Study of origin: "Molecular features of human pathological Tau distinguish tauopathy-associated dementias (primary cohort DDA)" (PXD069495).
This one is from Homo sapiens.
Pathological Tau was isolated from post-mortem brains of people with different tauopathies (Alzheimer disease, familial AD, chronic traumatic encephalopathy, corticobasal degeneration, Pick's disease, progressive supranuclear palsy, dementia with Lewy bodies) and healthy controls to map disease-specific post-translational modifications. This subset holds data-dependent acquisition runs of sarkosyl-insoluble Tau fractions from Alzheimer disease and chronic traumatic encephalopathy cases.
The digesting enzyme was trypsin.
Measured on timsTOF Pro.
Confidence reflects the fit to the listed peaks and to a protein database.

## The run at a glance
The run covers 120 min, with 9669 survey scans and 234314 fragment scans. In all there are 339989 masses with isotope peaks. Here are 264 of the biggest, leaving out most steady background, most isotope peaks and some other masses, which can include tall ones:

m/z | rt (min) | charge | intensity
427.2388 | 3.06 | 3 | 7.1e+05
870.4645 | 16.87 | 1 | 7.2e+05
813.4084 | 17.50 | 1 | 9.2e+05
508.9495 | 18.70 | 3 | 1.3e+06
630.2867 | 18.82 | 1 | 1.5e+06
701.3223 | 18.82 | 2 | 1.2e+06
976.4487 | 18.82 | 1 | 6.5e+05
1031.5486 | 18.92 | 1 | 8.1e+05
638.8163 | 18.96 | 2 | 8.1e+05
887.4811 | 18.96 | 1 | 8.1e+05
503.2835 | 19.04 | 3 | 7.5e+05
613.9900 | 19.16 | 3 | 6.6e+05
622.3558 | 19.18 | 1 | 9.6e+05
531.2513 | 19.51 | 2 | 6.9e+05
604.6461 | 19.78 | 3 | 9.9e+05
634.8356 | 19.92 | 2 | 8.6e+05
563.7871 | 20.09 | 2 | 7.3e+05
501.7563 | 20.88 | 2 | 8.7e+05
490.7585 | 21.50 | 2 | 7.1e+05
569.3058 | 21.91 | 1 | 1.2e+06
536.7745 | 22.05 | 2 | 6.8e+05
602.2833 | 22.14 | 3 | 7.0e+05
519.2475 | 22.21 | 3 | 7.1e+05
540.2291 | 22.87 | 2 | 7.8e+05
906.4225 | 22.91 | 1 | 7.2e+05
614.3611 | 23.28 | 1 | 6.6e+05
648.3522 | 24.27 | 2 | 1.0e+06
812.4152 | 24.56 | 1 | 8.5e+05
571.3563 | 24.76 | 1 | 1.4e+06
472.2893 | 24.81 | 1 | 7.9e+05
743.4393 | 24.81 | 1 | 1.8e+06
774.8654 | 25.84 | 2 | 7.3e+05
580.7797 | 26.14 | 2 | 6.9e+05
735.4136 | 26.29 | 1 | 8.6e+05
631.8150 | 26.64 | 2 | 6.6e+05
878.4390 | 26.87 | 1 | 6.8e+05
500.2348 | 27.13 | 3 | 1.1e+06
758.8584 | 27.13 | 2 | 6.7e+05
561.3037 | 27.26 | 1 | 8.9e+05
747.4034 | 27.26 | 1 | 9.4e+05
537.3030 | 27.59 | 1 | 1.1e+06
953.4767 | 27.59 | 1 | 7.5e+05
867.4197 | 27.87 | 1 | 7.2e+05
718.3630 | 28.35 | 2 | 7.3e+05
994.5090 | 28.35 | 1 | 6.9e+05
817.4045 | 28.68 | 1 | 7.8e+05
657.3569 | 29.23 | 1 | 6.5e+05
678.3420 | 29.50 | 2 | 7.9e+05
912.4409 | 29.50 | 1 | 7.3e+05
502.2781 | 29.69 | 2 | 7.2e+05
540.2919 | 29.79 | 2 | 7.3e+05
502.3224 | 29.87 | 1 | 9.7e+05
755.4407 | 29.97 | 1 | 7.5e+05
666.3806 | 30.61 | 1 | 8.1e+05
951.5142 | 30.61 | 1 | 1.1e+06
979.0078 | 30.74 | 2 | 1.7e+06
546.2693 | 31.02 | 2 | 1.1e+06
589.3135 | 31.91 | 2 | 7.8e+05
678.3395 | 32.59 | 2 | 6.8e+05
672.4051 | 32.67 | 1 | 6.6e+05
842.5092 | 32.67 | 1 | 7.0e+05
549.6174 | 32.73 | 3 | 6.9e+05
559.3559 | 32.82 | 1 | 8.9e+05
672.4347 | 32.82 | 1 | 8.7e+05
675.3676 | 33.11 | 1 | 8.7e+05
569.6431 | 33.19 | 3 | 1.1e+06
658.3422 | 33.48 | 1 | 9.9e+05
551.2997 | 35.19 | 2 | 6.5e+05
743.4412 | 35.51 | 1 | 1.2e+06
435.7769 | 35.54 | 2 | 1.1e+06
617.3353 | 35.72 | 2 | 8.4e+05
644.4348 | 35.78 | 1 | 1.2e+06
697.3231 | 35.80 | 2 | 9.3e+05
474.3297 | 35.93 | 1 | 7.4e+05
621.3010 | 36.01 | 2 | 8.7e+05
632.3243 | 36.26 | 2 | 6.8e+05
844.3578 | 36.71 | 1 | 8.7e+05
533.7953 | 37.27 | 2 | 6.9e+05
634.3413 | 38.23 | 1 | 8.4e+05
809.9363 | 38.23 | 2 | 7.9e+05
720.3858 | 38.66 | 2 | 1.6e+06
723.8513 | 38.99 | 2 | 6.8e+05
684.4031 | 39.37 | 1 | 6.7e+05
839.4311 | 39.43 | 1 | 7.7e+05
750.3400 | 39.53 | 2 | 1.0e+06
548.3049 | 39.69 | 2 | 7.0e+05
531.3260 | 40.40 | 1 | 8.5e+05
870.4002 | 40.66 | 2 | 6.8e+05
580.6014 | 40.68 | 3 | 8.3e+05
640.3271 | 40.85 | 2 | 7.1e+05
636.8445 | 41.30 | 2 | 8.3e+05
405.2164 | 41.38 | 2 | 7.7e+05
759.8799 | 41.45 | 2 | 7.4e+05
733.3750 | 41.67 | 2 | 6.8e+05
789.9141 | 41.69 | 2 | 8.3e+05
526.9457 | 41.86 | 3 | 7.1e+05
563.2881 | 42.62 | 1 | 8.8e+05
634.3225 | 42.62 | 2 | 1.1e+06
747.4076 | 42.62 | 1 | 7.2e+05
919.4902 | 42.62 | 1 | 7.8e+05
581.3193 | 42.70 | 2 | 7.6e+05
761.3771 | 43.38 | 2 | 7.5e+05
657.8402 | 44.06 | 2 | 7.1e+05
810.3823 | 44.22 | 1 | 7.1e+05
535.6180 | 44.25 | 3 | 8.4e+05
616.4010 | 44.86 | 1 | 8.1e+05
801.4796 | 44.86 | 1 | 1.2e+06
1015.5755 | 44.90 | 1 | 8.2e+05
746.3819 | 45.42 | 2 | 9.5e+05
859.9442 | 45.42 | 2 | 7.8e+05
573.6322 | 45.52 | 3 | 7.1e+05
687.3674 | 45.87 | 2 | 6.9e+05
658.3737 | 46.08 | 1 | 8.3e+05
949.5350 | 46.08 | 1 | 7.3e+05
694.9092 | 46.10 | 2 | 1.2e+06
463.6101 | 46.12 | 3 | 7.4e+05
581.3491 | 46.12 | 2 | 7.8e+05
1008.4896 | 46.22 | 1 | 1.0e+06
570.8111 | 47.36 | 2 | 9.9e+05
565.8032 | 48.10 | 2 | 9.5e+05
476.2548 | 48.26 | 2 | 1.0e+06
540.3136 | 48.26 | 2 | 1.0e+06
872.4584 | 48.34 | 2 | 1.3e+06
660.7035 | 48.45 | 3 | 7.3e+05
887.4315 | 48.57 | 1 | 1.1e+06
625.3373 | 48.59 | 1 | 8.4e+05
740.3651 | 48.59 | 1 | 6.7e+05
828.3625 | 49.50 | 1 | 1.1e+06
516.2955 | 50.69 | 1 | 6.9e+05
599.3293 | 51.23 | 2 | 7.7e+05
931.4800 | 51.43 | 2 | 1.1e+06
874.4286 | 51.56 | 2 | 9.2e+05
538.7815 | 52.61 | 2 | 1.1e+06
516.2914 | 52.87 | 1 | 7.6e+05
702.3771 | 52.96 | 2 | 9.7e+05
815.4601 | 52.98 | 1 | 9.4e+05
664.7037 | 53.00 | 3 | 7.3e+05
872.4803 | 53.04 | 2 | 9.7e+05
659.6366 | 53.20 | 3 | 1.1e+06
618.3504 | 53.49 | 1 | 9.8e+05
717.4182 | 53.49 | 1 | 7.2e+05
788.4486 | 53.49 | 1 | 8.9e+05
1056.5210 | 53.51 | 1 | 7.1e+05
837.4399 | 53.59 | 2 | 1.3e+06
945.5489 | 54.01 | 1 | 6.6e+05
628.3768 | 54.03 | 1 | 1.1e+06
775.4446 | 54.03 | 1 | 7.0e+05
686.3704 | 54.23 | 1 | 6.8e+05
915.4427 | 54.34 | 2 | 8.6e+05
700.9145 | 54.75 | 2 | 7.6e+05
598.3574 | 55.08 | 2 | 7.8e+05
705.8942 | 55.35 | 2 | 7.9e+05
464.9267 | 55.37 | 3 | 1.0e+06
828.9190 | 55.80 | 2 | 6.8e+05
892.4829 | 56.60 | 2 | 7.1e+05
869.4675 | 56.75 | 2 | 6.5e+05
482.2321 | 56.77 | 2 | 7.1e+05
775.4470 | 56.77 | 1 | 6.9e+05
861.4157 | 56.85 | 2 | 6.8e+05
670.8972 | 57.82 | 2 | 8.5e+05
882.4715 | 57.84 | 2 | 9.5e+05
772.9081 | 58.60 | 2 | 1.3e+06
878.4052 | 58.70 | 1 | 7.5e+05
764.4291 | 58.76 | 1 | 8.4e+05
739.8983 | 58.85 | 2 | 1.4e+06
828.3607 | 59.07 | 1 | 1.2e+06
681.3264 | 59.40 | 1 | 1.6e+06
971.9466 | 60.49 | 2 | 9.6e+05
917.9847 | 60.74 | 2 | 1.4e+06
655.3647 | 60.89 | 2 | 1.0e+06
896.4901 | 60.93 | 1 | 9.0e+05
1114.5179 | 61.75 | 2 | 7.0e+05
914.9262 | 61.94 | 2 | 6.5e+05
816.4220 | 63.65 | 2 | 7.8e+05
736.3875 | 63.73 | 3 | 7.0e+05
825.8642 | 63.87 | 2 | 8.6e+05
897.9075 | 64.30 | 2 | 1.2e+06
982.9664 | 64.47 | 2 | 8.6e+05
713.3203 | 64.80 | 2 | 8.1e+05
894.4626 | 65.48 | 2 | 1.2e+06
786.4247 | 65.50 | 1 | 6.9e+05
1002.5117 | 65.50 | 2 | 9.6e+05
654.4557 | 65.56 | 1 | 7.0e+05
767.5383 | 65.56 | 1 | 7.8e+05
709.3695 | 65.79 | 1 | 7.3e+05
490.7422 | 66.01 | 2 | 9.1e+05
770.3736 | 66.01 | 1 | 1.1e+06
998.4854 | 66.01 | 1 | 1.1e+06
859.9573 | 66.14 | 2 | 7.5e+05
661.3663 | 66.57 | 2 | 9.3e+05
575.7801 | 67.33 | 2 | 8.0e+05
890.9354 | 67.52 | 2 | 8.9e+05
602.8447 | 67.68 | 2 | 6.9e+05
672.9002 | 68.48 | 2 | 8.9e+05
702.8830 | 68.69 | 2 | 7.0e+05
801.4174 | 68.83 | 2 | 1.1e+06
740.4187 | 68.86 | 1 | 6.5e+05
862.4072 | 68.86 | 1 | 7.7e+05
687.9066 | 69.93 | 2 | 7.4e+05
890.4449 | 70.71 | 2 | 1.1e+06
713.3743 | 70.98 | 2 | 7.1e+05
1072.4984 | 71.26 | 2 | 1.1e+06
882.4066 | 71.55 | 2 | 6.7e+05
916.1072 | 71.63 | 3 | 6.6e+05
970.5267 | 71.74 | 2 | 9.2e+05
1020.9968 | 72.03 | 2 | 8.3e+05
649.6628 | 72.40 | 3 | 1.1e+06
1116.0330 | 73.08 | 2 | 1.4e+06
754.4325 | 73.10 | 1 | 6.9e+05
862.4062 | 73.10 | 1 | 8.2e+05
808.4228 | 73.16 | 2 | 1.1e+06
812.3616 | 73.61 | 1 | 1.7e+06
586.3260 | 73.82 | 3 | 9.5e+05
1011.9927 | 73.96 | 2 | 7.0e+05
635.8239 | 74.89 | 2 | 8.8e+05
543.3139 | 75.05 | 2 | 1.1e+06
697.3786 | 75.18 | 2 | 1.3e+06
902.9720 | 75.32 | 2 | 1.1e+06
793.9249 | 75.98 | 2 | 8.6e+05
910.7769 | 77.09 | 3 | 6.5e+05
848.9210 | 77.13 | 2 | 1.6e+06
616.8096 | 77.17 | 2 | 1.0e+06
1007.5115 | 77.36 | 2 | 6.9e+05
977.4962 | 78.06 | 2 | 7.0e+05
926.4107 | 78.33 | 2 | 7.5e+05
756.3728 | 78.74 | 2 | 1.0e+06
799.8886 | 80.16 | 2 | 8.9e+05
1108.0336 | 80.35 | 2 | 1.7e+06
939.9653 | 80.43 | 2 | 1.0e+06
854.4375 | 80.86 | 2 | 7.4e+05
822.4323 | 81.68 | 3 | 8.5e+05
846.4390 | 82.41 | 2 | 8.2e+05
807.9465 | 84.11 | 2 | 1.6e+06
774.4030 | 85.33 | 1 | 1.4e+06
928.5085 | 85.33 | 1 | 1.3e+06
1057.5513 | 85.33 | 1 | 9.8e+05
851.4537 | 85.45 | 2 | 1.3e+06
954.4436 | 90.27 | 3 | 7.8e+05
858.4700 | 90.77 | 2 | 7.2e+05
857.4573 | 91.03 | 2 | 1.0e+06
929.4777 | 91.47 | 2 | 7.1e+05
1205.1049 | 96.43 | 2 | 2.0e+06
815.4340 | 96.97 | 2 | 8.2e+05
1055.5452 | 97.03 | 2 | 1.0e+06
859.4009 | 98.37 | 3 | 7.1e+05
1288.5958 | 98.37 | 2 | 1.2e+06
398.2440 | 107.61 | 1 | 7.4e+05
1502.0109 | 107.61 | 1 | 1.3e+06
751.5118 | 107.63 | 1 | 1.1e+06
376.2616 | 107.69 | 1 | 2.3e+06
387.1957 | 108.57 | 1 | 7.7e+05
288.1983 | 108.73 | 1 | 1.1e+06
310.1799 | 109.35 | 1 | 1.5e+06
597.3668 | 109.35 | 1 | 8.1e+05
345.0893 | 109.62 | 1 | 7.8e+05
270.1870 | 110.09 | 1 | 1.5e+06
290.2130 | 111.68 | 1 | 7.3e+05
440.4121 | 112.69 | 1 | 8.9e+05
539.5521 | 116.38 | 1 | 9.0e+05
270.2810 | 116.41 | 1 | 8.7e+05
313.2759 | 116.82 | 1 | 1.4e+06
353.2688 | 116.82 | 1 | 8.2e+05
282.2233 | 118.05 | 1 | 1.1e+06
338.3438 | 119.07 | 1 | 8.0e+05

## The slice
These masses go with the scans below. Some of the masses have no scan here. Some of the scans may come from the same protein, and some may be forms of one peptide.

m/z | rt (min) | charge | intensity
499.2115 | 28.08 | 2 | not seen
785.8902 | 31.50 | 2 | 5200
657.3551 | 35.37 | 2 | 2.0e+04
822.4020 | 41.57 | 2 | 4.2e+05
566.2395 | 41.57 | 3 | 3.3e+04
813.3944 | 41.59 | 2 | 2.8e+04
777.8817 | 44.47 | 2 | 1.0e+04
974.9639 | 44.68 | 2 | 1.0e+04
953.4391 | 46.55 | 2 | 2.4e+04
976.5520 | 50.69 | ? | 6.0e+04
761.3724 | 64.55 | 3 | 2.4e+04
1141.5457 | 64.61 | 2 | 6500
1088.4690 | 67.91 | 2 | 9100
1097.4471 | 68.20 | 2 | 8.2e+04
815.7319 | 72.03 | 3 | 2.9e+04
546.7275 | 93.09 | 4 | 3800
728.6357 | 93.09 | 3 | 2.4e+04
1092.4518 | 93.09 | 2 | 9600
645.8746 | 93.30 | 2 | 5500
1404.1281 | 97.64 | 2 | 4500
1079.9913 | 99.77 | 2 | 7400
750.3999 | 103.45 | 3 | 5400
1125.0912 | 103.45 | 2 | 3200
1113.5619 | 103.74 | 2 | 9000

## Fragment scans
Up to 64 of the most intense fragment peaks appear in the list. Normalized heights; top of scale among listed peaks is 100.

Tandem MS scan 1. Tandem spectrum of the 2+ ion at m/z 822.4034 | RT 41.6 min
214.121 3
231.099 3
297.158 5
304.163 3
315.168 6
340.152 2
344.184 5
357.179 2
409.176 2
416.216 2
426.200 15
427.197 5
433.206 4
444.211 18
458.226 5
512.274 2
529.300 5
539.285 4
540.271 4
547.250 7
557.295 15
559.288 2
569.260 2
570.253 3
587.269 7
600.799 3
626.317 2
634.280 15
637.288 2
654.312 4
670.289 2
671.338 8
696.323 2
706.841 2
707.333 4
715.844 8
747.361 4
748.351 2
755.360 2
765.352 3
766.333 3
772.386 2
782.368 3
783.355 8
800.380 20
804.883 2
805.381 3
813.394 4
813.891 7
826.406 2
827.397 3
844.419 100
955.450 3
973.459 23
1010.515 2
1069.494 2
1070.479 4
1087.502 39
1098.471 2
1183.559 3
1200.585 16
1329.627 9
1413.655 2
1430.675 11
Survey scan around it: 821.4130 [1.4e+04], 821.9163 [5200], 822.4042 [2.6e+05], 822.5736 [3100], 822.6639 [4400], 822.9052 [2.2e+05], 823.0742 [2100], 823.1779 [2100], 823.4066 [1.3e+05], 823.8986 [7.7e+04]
Candidates, best first:
1) NVTELNEPLSNEER [99%]
From: 14-3-3 protein gamma (YWHAG, P61981)
Fragment matches:
304.163,y2 +ER
433.206,y3 +E
547.250,y4 +N
634.280,y5 +S
747.361,y6 +L
844.419,y7 +P
973.459,y8 +E
1087.502,y9 +N
1200.585,y10 +L
600.799,y10++
1329.627,y11 +E
1430.675,y12 +T
715.844,y12++
214.121,b2 +NV
315.168,b3 +T
444.211,b4 +E
557.295,b5 +L
671.338,b6 +N
800.380,b7 +E
1010.515,b9 +PL
826.406,y7-H2O
827.397,y7-NH3
955.450,y8-H2O
1069.494,y9-H2O
1070.479,y9-NH3
1183.559,y10-NH3
1413.655,y12-NH3
706.841,y12-H2O++
707.333,y12-NH3++
297.158,b3-H2O
426.200,b4-H2O
539.285,b5-H2O
540.271,b5-NH3
654.312,b6-NH3
782.368,b7-H2O
783.355,b7-NH3
416.216,a4
529.300,a5
772.386,a7
813.394,p-H2O++
813.891,p-NH3++
231.099,int(TE)
344.184,int(TEL)
357.179,int(ELN)
458.226,int(TELN)

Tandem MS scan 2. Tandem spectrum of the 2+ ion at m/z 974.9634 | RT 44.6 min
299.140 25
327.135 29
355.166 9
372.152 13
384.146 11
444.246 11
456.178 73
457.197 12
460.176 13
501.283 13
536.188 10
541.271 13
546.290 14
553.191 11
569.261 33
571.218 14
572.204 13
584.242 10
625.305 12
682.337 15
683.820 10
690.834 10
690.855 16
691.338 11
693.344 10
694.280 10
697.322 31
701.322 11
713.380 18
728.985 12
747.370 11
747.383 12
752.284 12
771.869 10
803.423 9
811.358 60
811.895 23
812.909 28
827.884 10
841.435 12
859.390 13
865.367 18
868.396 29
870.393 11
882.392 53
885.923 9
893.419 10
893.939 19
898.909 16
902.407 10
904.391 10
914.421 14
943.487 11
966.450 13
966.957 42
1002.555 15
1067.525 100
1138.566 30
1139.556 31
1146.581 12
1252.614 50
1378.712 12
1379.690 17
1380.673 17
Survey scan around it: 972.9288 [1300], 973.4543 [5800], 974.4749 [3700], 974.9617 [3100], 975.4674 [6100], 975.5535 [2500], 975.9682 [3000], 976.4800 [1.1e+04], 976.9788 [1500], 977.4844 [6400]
Candidates, best first:
1) YYEIQNAPEQAC(+71.04)HLAK [99%]
From: 14-3-3 protein gamma (YWHAG, P61981)
Fragment matches:
713.380,y6
841.435,y7 +Q
1067.525,y9 +PE
1138.566,y10 +A
1252.614,y11 +N
1380.673,y12 +Q
690.834,y12++
747.383,y13++ +I
811.895,y14++ +E
893.419,y15++ +Y
327.135,b2 +YY
456.178,b3 +E
569.261,b4 +I
697.322,b5 +Q
811.358,b6 +N
882.392,b7 +A
625.305,y5-NH3
682.337,y12-NH3++
865.367,b7-NH3
299.140,a2
966.450,p-NH3++
691.338,y12++ 13C

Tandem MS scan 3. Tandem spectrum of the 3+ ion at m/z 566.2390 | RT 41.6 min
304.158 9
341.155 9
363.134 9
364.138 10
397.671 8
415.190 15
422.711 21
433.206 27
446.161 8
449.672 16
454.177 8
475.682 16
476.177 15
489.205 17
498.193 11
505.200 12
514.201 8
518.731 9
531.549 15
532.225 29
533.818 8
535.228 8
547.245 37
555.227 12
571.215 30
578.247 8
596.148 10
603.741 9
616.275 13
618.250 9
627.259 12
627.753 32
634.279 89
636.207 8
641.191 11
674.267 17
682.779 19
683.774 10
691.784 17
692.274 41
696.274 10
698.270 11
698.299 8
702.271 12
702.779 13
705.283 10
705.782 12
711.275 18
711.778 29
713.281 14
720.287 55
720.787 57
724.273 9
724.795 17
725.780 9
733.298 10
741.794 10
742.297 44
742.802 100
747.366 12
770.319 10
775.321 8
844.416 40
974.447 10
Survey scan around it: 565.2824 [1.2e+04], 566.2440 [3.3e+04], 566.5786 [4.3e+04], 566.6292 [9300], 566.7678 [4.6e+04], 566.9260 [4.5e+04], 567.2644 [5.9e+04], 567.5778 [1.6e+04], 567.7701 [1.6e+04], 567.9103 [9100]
Against scan 1, this peptide measures about 52.90 Da heavier. The peaks in common include that scan's y2, y3, y4, y5, y6 and y7. Shifted by that mass, divided by the ion's charge: scan 1's y10++ to 627.259, y12++ to 742.297.
Candidates, best first:
1) NVTELNEPLSNEER, carrying an iron(III) ion in place of three protons (+52.911 Da) at an undetermined site [90%]
From: 14-3-3 protein gamma (YWHAG, P61981)
Fragment matches:
304.158,y2 +ER
433.206,y3 +E
547.245,y4 +N
634.279,y5 +S
747.366,y6 +L
844.416,y7 +P
422.711,y7++
627.259,y10++ +LNE(+52.91)
691.784,y11++ +E
742.297,y12++ +T
415.190,y3-H2O
616.275,y5-H2O
618.250,y10-H2O++
682.779,y11-H2O++
733.298,y12-H2O++

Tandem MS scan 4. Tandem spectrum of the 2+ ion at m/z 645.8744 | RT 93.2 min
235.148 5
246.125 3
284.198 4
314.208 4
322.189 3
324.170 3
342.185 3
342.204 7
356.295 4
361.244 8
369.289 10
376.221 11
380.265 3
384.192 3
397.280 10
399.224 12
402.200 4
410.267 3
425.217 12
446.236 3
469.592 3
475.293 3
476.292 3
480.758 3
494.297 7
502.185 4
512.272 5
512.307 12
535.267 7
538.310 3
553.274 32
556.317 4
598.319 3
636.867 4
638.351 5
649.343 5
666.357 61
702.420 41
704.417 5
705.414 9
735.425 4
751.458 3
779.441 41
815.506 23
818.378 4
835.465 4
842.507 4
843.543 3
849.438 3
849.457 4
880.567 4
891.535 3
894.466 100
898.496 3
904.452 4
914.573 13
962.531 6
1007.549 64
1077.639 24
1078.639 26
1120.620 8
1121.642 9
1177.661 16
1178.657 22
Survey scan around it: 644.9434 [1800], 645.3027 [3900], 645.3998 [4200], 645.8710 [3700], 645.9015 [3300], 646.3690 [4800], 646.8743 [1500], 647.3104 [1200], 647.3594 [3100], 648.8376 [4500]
Candidates, best first:
1) IGIIDILQSYR [99%]
From: Phosphatidylinositol 4-phosphate 5-kinase type-1 gamma (PIP5K1C, O60331) (or a close relative)
Fragment matches:
425.217,y3 +SYR
553.274,y4 +Q
666.357,y5 +L
779.441,y6 +I
894.466,y7 +D
1007.549,y8 +I
1120.620,y9 +I
1177.661,y10 +G
284.198,b3 +IGI
397.280,b4 +I
512.307,b5 +D
535.267,y4-H2O
494.297,b5-H2O
369.289,a4
636.867,p-H2O++
342.204,int(IID)
399.224,int(GIID)
1178.657,y10 13C

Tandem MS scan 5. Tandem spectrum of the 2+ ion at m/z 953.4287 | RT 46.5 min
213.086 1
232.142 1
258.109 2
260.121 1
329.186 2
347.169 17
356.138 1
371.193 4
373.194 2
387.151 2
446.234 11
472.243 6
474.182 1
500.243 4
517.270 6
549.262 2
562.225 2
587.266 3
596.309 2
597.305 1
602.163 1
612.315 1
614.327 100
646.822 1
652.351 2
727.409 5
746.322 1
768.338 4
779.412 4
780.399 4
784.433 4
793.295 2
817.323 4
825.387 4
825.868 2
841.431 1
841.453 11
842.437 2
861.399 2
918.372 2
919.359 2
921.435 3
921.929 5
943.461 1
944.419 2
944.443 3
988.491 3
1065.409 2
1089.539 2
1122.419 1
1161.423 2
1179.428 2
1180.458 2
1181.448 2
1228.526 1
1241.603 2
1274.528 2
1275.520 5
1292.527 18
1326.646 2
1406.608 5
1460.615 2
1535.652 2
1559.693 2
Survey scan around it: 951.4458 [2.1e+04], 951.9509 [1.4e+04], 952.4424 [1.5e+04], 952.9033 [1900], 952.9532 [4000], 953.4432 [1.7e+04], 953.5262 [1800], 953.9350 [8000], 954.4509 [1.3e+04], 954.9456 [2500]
Candidates, best first:
1) GEAIESDDTM(+15.99)GGIPAVN(+0.98)GR [95%]
From: Phosphatidylinositol 4-phosphate 5-kinase type-1 gamma (PIP5K1C, O60331)
Fragment matches:
232.142,y2 +GR
347.169,y3 +N(+0.98)
446.234,y4 +V
517.270,y5 +A
614.327,y6 +P
727.409,y7 +I
784.433,y8 +G
841.453,y9 +G
988.491,y10 +M(+15.99)
1089.539,y11 +T
1406.608,y14 +SDD
1535.652,y15 +E
768.338,y15++
258.109,b3 +GEA
371.193,b4 +I
500.243,b5 +E
587.266,b6 +S
817.323,b8 +DD
918.372,b9 +T
1065.409,b10 +M(+15.99)
1122.419,b11 +G
1179.428,b12 +G
1292.527,b13 +I
1460.615,b15 +PA
1559.693,b16 +V
597.305,y6-NH3
1161.423,b12-H2O
1274.528,b13-H2O
472.243,a5
921.435,p-CH4SO++
944.419,p-H2O++
921.929,p-CH4SO++ 13C

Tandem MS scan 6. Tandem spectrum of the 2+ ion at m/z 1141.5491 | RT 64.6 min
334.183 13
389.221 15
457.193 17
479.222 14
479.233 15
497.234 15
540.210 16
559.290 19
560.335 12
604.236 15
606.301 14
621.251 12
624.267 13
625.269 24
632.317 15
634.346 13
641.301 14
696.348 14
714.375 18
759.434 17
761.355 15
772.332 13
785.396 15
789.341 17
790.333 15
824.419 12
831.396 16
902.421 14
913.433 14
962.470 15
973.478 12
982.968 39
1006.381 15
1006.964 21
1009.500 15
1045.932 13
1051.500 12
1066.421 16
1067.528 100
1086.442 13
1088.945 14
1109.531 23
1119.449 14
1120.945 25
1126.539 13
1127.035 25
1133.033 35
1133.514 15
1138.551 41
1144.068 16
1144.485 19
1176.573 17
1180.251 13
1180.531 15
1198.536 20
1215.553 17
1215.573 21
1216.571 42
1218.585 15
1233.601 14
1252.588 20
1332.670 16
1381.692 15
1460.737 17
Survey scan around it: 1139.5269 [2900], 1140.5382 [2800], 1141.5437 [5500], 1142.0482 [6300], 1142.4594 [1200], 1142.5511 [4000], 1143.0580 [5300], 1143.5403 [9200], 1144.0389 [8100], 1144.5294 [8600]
Against scan 2, the neutral mass is about 333.17 Da heavier. Shared peaks include that scan's y9, y10 and y11. Moved by the same mass: that scan's b3 to 789.341 (b6 here), b4 to 902.421 (b7 here), b7 to 1215.573 (b10 here).
Candidates, best first:
1) SVFYYEIQNAPEQAC(+71.04)HLAK [75%]
From: 14-3-3 protein gamma (YWHAG, P61981), if the peptide is right
Fragment matches:
1067.528,y9
1138.551,y10 +A
1252.588,y11 +N
334.183,b3 +SVF
497.234,b4 +Y
789.341,b6 +YE
902.421,b7 +I
1215.573,b10 +QNA
696.348,y6-NH3
824.419,y7-NH3
479.233,b4-H2O
1126.539,b9-H2O
1198.536,b10-NH3
1133.033,p-NH3++

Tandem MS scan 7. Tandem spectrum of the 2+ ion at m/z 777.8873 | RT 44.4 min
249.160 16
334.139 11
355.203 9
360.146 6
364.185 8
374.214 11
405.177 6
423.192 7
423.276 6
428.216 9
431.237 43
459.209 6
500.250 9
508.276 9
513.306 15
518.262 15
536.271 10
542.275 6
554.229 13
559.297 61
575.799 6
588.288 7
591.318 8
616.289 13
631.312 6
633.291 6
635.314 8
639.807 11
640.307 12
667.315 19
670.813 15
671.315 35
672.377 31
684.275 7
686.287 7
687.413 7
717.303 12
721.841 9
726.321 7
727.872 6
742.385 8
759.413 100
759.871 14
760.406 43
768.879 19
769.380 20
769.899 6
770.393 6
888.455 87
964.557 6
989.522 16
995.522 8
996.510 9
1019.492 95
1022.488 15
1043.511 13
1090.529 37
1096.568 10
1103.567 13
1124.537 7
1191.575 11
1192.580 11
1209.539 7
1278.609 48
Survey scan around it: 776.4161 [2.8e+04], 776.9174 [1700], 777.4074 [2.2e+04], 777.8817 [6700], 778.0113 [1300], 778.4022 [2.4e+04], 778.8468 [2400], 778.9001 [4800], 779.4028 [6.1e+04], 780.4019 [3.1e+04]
Candidates, best first:
1) LYSTAMESIQGGAAR [99%]
From: Phosphatidylinositol 4-phosphate 5-kinase type-1 gamma (PIP5K1C, O60331)
Fragment matches:
374.214,y4
431.237,y5 +G
559.297,y6 +Q
672.377,y7 +I
759.413,y8 +S
888.455,y9 +E
1019.492,y10 +M
1090.529,y11 +A
1191.575,y12 +T
1278.609,y13 +S
639.807,y13++
364.185,b3 +LYS
536.271,b5 +TA
667.315,b6 +M
1124.537,b10
742.385,y8-NH3
518.262,b5-H2O
249.160,a2
508.276,a5
768.879,p-H2O++
640.307,y13++ 13C
769.380,p-H2O++ 13C
1192.580,y12 13C

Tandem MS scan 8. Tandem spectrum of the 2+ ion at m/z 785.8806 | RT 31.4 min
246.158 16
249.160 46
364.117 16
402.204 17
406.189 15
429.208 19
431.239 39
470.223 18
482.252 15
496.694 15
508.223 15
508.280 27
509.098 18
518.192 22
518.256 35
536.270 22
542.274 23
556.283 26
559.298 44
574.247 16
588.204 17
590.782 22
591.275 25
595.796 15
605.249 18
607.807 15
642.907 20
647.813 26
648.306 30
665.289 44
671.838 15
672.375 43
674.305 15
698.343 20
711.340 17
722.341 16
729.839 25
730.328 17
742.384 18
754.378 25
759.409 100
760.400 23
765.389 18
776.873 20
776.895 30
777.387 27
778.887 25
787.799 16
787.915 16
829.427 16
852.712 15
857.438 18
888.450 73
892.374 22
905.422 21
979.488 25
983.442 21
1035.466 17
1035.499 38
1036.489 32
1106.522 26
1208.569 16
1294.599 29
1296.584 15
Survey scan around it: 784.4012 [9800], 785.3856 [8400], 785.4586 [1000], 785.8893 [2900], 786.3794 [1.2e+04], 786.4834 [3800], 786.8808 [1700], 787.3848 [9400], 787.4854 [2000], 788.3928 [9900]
Against scan 7, the neutral mass is about 15.99 Da heavier. Shared peaks include that scan's b5, y5, y6, y7, y8 and y9. Shifted by that mass, divided by the ion's charge: scan 7's y10 to 1035.499, y11 to 1106.522, y13 to 1294.599, y13++ to 647.813.
Candidates, best first:
1) LYSTAM(+15.99)ESIQGGAAR [99%]
From: Phosphatidylinositol 4-phosphate 5-kinase type-1 gamma (PIP5K1C, O60331)
Fragment matches:
246.158,y2 +AR
431.239,y5 +GGA
559.298,y6 +Q
672.375,y7 +I
759.409,y8 +S
888.450,y9 +E
1035.499,y10 +M(+15.99)
518.256,y10++
1106.522,y11 +A
1294.599,y13 +ST
647.813,y13++
536.270,b5
542.274,y6-NH3
742.384,y8-NH3
665.289,b6-H2O
249.160,a2
508.280,a5
776.873,p-H2O++
364.117,int(M(+15.99)ES)

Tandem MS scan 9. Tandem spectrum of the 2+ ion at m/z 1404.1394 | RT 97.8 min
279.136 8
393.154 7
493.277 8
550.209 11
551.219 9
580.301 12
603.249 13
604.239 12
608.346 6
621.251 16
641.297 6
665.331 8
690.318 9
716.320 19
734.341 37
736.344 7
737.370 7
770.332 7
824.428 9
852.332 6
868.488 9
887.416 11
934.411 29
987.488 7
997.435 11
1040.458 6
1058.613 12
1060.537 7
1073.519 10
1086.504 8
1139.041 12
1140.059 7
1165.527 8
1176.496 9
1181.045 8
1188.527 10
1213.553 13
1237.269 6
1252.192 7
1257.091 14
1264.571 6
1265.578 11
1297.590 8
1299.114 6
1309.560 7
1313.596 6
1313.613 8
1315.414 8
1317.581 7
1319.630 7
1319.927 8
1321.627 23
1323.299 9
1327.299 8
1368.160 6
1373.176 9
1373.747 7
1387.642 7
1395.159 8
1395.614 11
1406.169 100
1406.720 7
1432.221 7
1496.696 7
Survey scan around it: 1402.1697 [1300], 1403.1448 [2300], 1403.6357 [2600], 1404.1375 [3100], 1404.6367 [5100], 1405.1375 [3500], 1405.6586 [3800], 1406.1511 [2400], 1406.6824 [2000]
Candidates, best first:
1) TAFDDAIAELDTLNEDSYKDSTLIM(+15.99) [99%]
From: 14-3-3 protein gamma (YWHAG, P61981)
Fragment matches:
279.136,y2 +IM(+15.99)
493.277,y4 +TL
580.301,y5 +S
1073.519,y9
1188.527,y10 +D
1317.581,y11 +E
716.320,y12++ +N
550.209,b5
621.251,b6 +A
734.341,b7 +I
934.411,b9 +AE
1321.627,b24++
603.249,b6-H2O
1395.159,p-H2O++
1395.614,p-NH3++

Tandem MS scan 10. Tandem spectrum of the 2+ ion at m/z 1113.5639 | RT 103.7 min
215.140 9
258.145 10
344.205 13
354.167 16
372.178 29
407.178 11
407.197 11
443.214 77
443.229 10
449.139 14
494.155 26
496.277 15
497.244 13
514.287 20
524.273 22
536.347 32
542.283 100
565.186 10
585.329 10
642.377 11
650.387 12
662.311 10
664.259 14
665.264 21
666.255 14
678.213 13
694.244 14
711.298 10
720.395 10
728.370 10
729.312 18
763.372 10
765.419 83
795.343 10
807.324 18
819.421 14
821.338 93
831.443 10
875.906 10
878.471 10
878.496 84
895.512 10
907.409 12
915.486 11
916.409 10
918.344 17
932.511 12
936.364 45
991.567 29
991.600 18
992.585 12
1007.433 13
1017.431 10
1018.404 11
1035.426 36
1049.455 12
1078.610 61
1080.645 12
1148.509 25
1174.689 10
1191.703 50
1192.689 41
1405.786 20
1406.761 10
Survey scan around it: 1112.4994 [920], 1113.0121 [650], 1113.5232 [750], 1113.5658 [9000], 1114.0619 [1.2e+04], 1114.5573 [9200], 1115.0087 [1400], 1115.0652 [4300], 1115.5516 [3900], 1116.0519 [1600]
Candidates, best first:
1) ELEAVC(+47.98)QDVLSLLDNYLIK [90%]
From: 14-3-3 protein gamma (YWHAG, P61981)
Fragment matches:
536.347,y4
650.387,y5 +N
765.419,y6 +D
878.496,y7 +L
991.567,y8 +L
1078.610,y9 +S
1191.703,y10 +L
1405.786,y12 +DV
372.178,b3 +ELE
443.214,b4 +A
542.283,b5 +V
821.338,b7 +C(+47.98)Q
936.364,b8 +D
1035.426,b9 +V
1148.509,b10 +L
1174.689,y10-NH3
354.167,b3-H2O
524.273,b5-H2O
918.344,b8-H2O
1017.431,b9-H2O
1018.404,b9-NH3
215.140,a2
514.287,a5
1007.433,a9
494.155,int(VC(+47.98)QD)

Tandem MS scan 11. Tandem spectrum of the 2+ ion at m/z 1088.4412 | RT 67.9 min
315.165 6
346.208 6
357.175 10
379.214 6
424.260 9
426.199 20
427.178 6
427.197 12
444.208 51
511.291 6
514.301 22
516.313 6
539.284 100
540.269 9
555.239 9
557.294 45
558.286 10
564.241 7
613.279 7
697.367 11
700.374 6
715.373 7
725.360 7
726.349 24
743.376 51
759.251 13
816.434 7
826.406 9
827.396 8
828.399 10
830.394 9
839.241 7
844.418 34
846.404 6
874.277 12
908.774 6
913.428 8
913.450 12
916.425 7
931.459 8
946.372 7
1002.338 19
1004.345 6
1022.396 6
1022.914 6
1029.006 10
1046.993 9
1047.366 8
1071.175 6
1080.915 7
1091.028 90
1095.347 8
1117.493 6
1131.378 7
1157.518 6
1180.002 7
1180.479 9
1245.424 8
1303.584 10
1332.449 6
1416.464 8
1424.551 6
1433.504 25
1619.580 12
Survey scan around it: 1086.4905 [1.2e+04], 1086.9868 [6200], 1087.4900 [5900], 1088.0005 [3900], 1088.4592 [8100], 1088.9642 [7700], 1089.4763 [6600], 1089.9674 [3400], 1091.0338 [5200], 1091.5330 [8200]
Candidates, best first:
1) DNLTLWTSDQQDD(-18.01)DGGEGNN [10%]
2) DNLTLWTSDQQDDD(-18.01)GGEGNN [10%]
3) DNLTLWTSDQQDDDGGE(-18.01)GNN [5%]
4) DNLTLWTSDQQD(-18.01)DDGGEGNN [5%]
From: 14-3-3 protein gamma (YWHAG, P61981), if the peptide is right
Fragment matches, assuming the first:
759.251,y8
874.277,y9 +D
1002.338,y10 +Q
1245.424,y12 +DQ
1332.449,y13 +S
1433.504,y14 +T
1619.580,y15 +W
444.208,b4
557.294,b5 +L
743.376,b6 +W
844.418,b7 +T
931.459,b8 +S
1416.464,y14-NH3
426.199,b4-H2O
427.178,b4-NH3
539.284,b5-H2O
540.269,b5-NH3
725.360,b6-H2O
726.349,b6-NH3
826.406,b7-H2O
827.396,b7-NH3
913.450,b8-H2O
1157.518,b10-NH3
315.165,a3
715.373,a6
514.301,int(LTLW)

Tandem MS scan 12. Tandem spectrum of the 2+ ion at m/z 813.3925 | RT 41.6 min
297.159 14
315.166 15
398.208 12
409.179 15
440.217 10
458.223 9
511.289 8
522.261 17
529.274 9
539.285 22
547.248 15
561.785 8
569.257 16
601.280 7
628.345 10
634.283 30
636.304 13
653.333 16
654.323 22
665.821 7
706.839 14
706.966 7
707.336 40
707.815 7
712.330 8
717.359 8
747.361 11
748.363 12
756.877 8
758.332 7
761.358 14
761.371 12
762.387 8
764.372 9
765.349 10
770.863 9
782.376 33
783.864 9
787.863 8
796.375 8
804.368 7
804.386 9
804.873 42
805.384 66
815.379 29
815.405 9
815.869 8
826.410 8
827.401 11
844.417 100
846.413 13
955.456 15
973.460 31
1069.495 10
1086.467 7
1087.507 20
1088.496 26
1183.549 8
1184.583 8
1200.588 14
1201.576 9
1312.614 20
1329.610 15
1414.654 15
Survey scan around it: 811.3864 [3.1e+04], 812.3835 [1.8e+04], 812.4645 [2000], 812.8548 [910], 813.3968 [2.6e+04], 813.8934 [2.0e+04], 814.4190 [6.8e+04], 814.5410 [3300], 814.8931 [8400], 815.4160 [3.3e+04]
Relative to scan 1, this peptide measures about 18.02 Da lighter. The peaks in common include scan 1's b3, y4, y5, y6, y7, y8, y9 and y10. Moved by the same mass, divided by the ion's charge: that scan's b5 to 539.285, b7 to 782.376, y12++ to 706.839.
Candidates, best first:
1) NVTE(-18.01)LNEPLSNEER [65%]
2) NVT(-18.01)ELNEPLSNEER [20%]
From: 14-3-3 protein gamma (YWHAG, P61981)
Fragment matches, assuming the first:
547.248,y4
634.283,y5 +S
747.361,y6 +L
844.417,y7 +P
973.460,y8 +E
1087.507,y9 +N
1200.588,y10 +L
706.839,y12++ +TE(-18.01)
315.166,b3 +NVT
539.285,b5 +E(-18.01)L
653.333,b6 +N
782.376,b7 +E
826.410,y7-H2O
827.401,y7-NH3
955.456,y8-H2O
1069.495,y9-H2O
1183.549,y10-NH3
297.159,b3-H2O
409.179,b4-NH3
522.261,b5-NH3
636.304,b6-NH3
765.349,b7-NH3
511.289,a5
804.386,p-H2O++
804.873,p-NH3++
440.217,int(TE(-18.01)LN)

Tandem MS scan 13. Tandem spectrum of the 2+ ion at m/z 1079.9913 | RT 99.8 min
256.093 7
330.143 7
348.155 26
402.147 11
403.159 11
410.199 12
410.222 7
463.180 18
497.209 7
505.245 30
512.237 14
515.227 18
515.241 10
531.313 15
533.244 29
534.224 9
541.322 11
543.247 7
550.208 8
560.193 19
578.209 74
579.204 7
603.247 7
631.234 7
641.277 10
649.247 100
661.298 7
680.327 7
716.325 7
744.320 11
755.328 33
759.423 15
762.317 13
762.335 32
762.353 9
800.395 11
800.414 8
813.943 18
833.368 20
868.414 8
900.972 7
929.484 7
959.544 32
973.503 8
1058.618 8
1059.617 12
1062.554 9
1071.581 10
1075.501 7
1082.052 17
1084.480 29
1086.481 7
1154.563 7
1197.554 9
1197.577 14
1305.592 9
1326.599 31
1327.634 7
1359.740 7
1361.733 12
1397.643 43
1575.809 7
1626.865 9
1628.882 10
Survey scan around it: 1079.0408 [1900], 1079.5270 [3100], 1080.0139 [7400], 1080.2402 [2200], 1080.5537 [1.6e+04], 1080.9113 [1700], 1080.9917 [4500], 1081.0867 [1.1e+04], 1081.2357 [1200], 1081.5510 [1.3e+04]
Candidates, best first:
1) (+27.99)-TAFDDAIAELDTLNEDSYK [90%]
From: 14-3-3 protein gamma (YWHAG, P61981)
Fragment matches:
512.237,y4
641.277,y5 +E
755.328,y6 +N
868.414,y7 +L
1084.480,y9 +DT
1197.554,y10 +L
1326.599,y11 +E
1397.643,y12 +A
348.155,b3 +(+27.99)-TAF
463.180,b4 +D
578.209,b5 +D
649.247,b6 +A
762.335,b7 +I
833.368,b8 +A
1075.501,b10 +EL
534.224,y9-NH3++
330.143,b3-H2O
560.193,b5-H2O
631.234,b6-H2O
744.320,b7-H2O

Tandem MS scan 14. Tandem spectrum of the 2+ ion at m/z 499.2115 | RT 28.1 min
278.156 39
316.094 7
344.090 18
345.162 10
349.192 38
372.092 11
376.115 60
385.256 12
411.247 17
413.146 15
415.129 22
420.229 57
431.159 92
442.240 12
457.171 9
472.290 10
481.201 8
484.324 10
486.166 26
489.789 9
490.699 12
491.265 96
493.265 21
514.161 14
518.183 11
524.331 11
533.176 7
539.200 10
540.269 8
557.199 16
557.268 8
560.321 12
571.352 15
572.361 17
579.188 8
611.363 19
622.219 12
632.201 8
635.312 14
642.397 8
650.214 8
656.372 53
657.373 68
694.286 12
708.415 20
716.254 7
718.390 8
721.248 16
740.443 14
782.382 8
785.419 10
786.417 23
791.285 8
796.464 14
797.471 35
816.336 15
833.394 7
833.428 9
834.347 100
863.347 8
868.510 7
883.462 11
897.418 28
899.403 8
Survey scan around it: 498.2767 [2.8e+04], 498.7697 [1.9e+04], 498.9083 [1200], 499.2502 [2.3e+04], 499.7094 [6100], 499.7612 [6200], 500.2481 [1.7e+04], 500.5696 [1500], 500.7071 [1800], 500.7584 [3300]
Candidates, best first:
1) YD(-18.01)DMAAAMK [45%]
2) YDD(-18.01)MAAAMK [45%]
From: 14-3-3 protein gamma (YWHAG, P61981) (or a close relative)
Fragment matches, assuming the first:
278.156,y2 +MK
349.192,y3 +A
420.229,y4 +A
491.265,y5 +A
834.347,y8 +D(-18.01)DM
376.115,b3 +YD(-18.01)D
816.336,y8-H2O
490.699,p-NH3++
344.090,int(D(-18.01)DM)
345.162,int(MAAA)
415.129,int(D(-18.01)DMA)

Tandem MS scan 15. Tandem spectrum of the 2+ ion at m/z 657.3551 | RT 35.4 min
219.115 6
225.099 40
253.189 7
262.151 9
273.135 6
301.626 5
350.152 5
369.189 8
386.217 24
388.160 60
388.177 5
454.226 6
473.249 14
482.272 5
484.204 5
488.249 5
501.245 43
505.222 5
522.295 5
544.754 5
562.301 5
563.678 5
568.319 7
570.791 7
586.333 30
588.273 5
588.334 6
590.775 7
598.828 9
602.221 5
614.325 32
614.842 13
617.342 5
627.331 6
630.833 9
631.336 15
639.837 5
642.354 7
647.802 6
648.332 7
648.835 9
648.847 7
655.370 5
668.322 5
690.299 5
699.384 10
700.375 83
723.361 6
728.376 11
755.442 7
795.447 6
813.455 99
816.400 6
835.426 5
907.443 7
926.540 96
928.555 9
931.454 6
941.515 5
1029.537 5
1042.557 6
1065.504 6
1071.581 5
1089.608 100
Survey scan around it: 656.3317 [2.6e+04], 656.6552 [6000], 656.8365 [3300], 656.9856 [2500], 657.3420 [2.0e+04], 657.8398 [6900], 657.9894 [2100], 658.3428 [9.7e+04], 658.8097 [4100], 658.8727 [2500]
Candidates, best first:
1) SHYIINSLPNR [99%]
From: Crk-like protein (CRKL, P46109)
Fragment matches:
386.217,y3 +PNR
586.333,y5 +SL
700.375,y6 +N
813.455,y7 +I
926.540,y8 +I
1089.608,y9 +Y
225.099,b2 +SH
388.160,b3 +Y
501.245,b4 +I
614.325,b5 +I
728.376,b6 +N
369.189,y3-NH3
482.272,y4-NH3
568.319,y5-H2O
795.447,y7-H2O
1071.581,y9-H2O
473.249,a4
648.835,p-NH3++

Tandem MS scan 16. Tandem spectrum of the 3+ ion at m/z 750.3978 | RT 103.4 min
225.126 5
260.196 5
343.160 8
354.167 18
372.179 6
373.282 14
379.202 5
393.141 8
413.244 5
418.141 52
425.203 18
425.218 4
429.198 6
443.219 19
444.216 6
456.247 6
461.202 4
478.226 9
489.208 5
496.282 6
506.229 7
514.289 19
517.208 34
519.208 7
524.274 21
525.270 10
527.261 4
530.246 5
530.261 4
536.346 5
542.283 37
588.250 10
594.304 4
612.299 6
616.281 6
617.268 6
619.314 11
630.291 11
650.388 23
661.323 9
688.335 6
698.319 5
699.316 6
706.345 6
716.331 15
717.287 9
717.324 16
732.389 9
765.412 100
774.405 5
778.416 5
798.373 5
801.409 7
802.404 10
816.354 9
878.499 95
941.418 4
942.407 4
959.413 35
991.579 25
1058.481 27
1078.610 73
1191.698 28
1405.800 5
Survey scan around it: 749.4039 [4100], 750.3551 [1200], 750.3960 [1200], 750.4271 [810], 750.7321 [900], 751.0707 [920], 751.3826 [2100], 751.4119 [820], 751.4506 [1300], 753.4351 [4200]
Compared with scan 10, this peptide measures about 23.06 Da heavier. Shared peaks include that scan's y4, y5, y6, y7, y8, y9, y10 and y12. Moved by the same mass: that scan's b8 to 959.413, b9 to 1058.481.
Candidates, best first:
1) ELEAVC(+71.04)QDVLSLLDNYLIK [99%]
From: 14-3-3 protein gamma (YWHAG, P61981)
Fragment matches:
260.196,y2 +IK
373.282,y3 +L
536.346,y4 +Y
650.388,y5 +N
765.412,y6 +D
878.499,y7 +L
991.579,y8 +L
1078.610,y9 +S
1191.698,y10 +L
1405.800,y12 +DV
372.179,b3 +ELE
443.219,b4 +A
542.283,b5 +V
716.331,b6 +C(+71.04)
959.413,b8 +QD
1058.481,b9 +V
225.126,b2-H2O
354.167,b3-H2O
425.203,b4-H2O
524.274,b5-H2O
698.319,b6-H2O
941.418,b8-H2O
514.289,a5
688.335,a6
343.160,int(QDV)
393.141,int(DNY)
418.141,int(C(+71.04)QD)
456.247,int(QDVL)
517.208,int(VC(+71.04)QD)

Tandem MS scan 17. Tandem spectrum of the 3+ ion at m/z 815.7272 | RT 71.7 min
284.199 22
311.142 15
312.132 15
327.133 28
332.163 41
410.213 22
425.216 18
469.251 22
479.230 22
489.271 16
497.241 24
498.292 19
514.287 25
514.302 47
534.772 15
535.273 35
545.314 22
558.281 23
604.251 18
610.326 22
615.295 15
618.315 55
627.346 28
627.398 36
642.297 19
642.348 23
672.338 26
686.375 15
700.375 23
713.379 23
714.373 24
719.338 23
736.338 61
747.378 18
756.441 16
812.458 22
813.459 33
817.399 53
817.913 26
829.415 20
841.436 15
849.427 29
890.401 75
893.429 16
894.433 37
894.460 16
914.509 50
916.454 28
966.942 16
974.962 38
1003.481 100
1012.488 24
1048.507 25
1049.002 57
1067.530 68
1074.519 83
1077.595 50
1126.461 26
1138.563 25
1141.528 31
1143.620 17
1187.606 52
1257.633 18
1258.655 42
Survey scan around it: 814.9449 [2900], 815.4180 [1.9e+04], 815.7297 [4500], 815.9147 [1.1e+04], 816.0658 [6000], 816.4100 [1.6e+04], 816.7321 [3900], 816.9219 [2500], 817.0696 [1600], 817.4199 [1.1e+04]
Against scan 2, this peptide measures about 496.25 Da heavier. Shared peaks include that scan's y6, y7, y9, y10, y13++ and y15++.
Candidates, best first:
1) YSVFYYEIQNAPEQAC(+71.04)HLAK [99%]
From: 14-3-3 protein gamma (YWHAG, P61981)
Fragment matches:
642.348,y5
713.379,y6 +A
841.436,y7 +Q
1067.530,y9 +PE
1138.563,y10 +A
747.378,y13++ +IQN
893.429,y15++ +YE
974.962,y16++ +Y
1048.507,y17++ +F
1141.528,y19++ +SV
497.241,b4
332.163,b3-H2O
479.230,b4-H2O
642.297,b5-H2O
1049.002,y17++ 13C

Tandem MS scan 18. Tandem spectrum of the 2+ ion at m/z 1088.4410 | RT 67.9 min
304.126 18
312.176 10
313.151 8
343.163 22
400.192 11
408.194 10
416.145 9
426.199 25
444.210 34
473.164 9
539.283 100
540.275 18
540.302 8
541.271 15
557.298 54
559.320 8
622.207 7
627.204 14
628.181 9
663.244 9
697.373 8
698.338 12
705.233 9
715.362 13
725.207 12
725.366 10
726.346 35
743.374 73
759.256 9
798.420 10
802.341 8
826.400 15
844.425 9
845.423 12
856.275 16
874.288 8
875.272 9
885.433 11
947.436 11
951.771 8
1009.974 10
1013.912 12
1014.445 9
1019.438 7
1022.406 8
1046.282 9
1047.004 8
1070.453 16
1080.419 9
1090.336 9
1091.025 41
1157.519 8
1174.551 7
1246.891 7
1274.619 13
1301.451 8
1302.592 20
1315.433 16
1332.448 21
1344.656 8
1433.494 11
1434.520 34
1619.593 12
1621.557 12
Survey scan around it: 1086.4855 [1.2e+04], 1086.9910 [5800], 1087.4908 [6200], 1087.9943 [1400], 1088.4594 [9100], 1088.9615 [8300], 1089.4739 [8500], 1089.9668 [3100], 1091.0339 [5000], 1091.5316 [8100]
Candidates, best first:
1) DNLTLWTSDQQDDD(-18.01)GGEGNN [25%]
2) DNLTLWTSDQQDD(-18.01)DGGEGNN [5%]
From: 14-3-3 protein gamma (YWHAG, P61981), if the peptide is right
Fragment matches, assuming the first:
304.126,y3 +GNN
759.256,y8
874.288,y9 +D
1332.448,y13
1433.494,y14 +T
1619.593,y15 +W
343.163,b3 +DNL
444.210,b4 +T
557.298,b5 +L
743.374,b6 +W
844.425,b7 +T
1174.551,b10 +SDQ
1302.592,b11 +Q
416.145,y4-NH3
473.164,y5-NH3
627.204,y7-NH3
856.275,y9-H2O
1315.433,y13-NH3
426.199,b4-H2O
539.283,b5-H2O
540.275,b5-NH3
725.366,b6-H2O
726.346,b6-NH3
826.400,b7-H2O
1157.519,b10-NH3

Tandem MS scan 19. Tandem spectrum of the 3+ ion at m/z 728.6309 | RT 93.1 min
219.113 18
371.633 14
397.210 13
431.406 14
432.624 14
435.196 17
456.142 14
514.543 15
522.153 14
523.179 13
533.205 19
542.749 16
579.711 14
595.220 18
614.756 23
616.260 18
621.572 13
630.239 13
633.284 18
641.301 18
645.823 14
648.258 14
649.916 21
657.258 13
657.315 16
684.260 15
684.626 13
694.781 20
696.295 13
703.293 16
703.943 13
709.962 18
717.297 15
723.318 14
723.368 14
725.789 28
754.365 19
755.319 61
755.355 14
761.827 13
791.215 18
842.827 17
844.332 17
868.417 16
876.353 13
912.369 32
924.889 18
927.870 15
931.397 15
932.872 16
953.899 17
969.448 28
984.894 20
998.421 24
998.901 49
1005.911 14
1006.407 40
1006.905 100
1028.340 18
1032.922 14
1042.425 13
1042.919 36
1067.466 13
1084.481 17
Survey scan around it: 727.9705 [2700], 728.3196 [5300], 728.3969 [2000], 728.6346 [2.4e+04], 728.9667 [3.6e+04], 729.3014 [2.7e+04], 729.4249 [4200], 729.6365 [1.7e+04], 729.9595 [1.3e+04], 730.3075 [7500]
Against scan 13, this peptide measures about 24.90 Da heavier. The peaks in common include that scan's y6, y7 and y9.
Candidates, best first:
1) TAFDDAIAELDTLNEDSYK, carrying an iron(III) ion in place of three protons (+52.911 Da) at an undetermined site [90%]
From: 14-3-3 protein gamma (YWHAG, P61981)
Fragment matches:
397.210,y3 +SYK
755.319,y6 +NED
868.417,y7 +L
969.448,y8 +T
1084.481,y9 +D
542.749,y9++
725.789,y12++ +AE(+52.91)L
932.872,y16++
1006.407,y17++ +F
435.196,b4
1067.466,y9-NH3
1032.922,y18-H2O++

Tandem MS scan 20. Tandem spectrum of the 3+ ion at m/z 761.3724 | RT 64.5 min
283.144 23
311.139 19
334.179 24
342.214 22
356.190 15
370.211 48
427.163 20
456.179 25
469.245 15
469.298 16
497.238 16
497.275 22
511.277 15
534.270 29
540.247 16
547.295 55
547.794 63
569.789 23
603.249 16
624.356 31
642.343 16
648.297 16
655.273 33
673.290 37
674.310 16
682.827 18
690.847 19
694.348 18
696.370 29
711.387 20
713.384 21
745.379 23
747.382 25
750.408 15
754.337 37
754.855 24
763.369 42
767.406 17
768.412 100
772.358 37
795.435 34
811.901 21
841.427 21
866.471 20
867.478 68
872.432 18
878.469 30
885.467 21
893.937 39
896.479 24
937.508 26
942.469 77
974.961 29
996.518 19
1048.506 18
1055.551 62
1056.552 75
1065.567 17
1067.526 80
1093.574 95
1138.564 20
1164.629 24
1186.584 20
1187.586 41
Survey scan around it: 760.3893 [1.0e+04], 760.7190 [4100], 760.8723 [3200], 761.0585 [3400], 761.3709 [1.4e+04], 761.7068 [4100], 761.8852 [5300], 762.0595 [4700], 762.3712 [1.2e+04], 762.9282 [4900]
Relative to scan 17, the neutral mass is about 163.06 Da lighter. The peaks in common include scan 17's y5, y6, y7, y9, y10, y13++, y16++ and y17++. Shifted by that mass, divided by the ion's charge: that scan's b4 to 334.179 (b3 here), y15++ to 811.901 (y14++ here).
Candidates, best first:
1) SVFYYEIQNAPEQAC(+71.04)HLAK [99%]
From: 14-3-3 protein gamma (YWHAG, P61981)
Fragment matches:
642.343,y5
713.384,y6 +A
841.427,y7 +Q
1067.526,y9 +PE
534.270,y9++
1138.564,y10 +A
569.789,y10++
690.847,y12++ +QN
747.382,y13++ +I
811.901,y14++ +E
974.961,y16++ +YY
1048.506,y17++ +F
334.179,b3 +SVF
497.238,b4 +Y
469.245,a4

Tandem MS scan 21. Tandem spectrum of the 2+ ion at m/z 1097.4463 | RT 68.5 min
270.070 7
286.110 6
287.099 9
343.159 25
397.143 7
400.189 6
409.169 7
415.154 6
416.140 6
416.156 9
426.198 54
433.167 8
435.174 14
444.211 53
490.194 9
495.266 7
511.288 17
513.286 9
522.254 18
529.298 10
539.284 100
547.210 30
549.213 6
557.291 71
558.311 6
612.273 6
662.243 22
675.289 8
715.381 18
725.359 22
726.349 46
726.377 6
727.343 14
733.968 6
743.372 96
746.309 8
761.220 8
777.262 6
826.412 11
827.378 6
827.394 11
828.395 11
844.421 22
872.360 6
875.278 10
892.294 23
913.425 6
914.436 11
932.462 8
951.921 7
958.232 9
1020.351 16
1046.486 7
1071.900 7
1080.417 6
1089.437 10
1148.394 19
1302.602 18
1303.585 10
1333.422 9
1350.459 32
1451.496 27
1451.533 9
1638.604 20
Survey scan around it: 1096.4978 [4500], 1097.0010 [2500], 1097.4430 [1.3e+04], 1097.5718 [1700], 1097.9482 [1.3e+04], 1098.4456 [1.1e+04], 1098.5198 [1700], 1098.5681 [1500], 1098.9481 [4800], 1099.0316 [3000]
Candidates, best first:
1) DNLTLWTSDQQDDDGGEGNN [99%]
From: 14-3-3 protein gamma (YWHAG, P61981)
Fragment matches:
433.167,y4
490.194,y5 +G
547.210,y6 +G
662.243,y7 +D
777.262,y8 +D
892.294,y9 +D
1020.351,y10 +Q
1148.394,y11 +Q
1350.459,y13 +SD
1451.533,y14 +T
343.159,b3 +DNL
444.211,b4 +T
557.291,b5 +L
743.372,b6 +W
844.421,b7 +T
1046.486,b9 +SD
1302.602,b11 +QQ
287.099,y3-NH3
415.154,y4-H2O
416.140,y4-NH3
875.278,y9-NH3
1333.422,y13-NH3
426.198,b4-H2O
539.284,b5-H2O
725.359,b6-H2O
726.349,b6-NH3
826.412,b7-H2O
827.394,b7-NH3
913.425,b8-H2O
914.436,b8-NH3
529.298,a5
715.381,a6
828.395,b7-NH3 13C

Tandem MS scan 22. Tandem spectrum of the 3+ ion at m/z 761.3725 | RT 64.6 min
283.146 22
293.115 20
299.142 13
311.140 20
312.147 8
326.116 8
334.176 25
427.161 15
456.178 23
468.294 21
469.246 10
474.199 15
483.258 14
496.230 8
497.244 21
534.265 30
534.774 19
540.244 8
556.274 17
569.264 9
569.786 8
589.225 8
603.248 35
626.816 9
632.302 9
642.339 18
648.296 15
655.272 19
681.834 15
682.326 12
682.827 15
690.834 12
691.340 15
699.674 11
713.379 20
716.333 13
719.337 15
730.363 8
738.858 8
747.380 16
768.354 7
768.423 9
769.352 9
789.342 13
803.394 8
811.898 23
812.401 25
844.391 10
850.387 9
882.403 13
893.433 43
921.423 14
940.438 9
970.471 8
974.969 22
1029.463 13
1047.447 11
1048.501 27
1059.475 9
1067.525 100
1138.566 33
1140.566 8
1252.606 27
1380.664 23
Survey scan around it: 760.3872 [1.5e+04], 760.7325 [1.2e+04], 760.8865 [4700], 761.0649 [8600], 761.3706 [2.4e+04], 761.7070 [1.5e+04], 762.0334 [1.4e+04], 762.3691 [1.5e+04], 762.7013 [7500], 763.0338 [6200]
Same precursor as scan 20 and at about the same time. Shared peaks include that scan's y9++, y10, y10++, y12++, y13++, y14++, y16++ and y17++.
Candidates, best first:
1) SVFYYEIQNAPEQAC(+71.04)HLAK [99%]
From: 14-3-3 protein gamma (YWHAG, P61981)
Fragment matches:
468.294,y4
642.339,y5 +C(+71.04)
713.379,y6 +A
970.471,y8 +EQ
1067.525,y9 +P
534.265,y9++
1138.566,y10 +A
569.786,y10++
1252.606,y11 +N
626.816,y11++
1380.664,y12 +Q
690.834,y12++
747.380,y13++ +I
811.898,y14++ +E
893.433,y15++ +Y
974.969,y16++ +Y
1048.501,y17++ +F
334.176,b3 +SVF
497.244,b4 +Y
789.342,b6 +YE
681.834,y12-H2O++
682.326,y12-NH3++
738.858,y13-NH3++
803.394,y14-NH3++
1059.475,b18-H2O++
469.246,a4
283.146,int(FY-CO)
293.115,int(YE)
311.140,int(FY)
456.178,int(YYE)
474.199,int(FYY)
496.230,int(AC(+71.04)HL)
569.264,int(YYEI)
603.248,int(FYYE)
682.827,y12-NH3++ 13C
691.340,y12++ 13C
812.401,y14++ 13C

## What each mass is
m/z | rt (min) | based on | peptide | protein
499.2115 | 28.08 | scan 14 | YD(-18.01)DMAAAMK (site uncertain) | YWHAG (or a close relative)
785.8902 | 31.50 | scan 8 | LYSTAM(+15.99)ESIQGGAAR | PIP5K1C
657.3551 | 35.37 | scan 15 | SHYIINSLPNR | CRKL
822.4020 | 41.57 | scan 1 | NVTELNEPLSNEER | YWHAG
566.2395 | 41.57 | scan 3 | NVTELNEPLSNEER, carrying an iron(III) ion in place of three protons (+52.911 Da) at an undetermined site | YWHAG
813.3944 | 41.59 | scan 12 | NVTE(-18.01)LNEPLSNEER (site uncertain) | YWHAG
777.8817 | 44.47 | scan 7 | LYSTAMESIQGGAAR | PIP5K1C
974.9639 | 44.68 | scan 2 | YYEIQNAPEQAC(+71.04)HLAK | YWHAG
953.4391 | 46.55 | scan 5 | GEAIESDDTM(+15.99)GGIPAVN(+0.98)GR | PIP5K1C
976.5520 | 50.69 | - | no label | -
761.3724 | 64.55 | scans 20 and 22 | SVFYYEIQNAPEQAC(+71.04)HLAK | YWHAG
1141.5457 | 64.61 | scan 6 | SVFYYEIQNAPEQAC(+71.04)HLAK (uncertain) | YWHAG, if the peptide is right
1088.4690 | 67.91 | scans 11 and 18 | DNLTLWTSDQQDDD(-18.01)GGEGNN (only a guess) | YWHAG, if the peptide is right
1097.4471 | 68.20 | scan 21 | DNLTLWTSDQQDDDGGEGNN | YWHAG
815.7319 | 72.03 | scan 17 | YSVFYYEIQNAPEQAC(+71.04)HLAK | YWHAG
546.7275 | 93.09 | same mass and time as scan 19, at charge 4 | TAFDDAIAELDTLNEDSYK and an iron(III) ion in place of three protons (+52.911 Da), position not fixed by the fragments | YWHAG
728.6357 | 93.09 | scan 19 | TAFDDAIAELDTLNEDSYK and an iron(III) ion in place of three protons (+52.911 Da), position not fixed by the fragments | YWHAG
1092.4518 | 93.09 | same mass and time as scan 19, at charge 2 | TAFDDAIAELDTLNEDSYK + an iron(III) ion in place of three protons (+52.911 Da) (site open) | YWHAG
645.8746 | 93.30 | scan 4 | IGIIDILQSYR | PIP5K1C (or a close relative)
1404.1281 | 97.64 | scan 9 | TAFDDAIAELDTLNEDSYKDSTLIM(+15.99) | YWHAG
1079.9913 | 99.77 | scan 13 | (+27.99)-TAFDDAIAELDTLNEDSYK | YWHAG
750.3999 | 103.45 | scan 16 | ELEAVC(+71.04)QDVLSLLDNYLIK | YWHAG
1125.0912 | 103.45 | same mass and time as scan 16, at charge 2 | ELEAVC(+71.04)QDVLSLLDNYLIK | YWHAG
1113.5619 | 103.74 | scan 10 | ELEAVC(+47.98)QDVLSLLDNYLIK | YWHAG

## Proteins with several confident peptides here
- Scans 1, 2, 3, 9, 10, 12, 13, 14, 16, 17, 19, 20, 21 and 22: 9 peptides of 14-3-3 protein gamma (YWHAG, P61981). These scans cover residues 20-42, 92-110, 179-223 and 228-247 of its 247 residues. 1 of the peptides could also come from a close relative. Scans 6, 11 and 18 may belong here too.
- Scans 4, 5, 7 and 8: 3 peptides of Phosphatidylinositol 4-phosphate 5-kinase type-1 gamma (PIP5K1C, O60331). These scans cover residues 353-386 and 394-404 of its 668 residues. 1 of the peptides could also come from a close relative.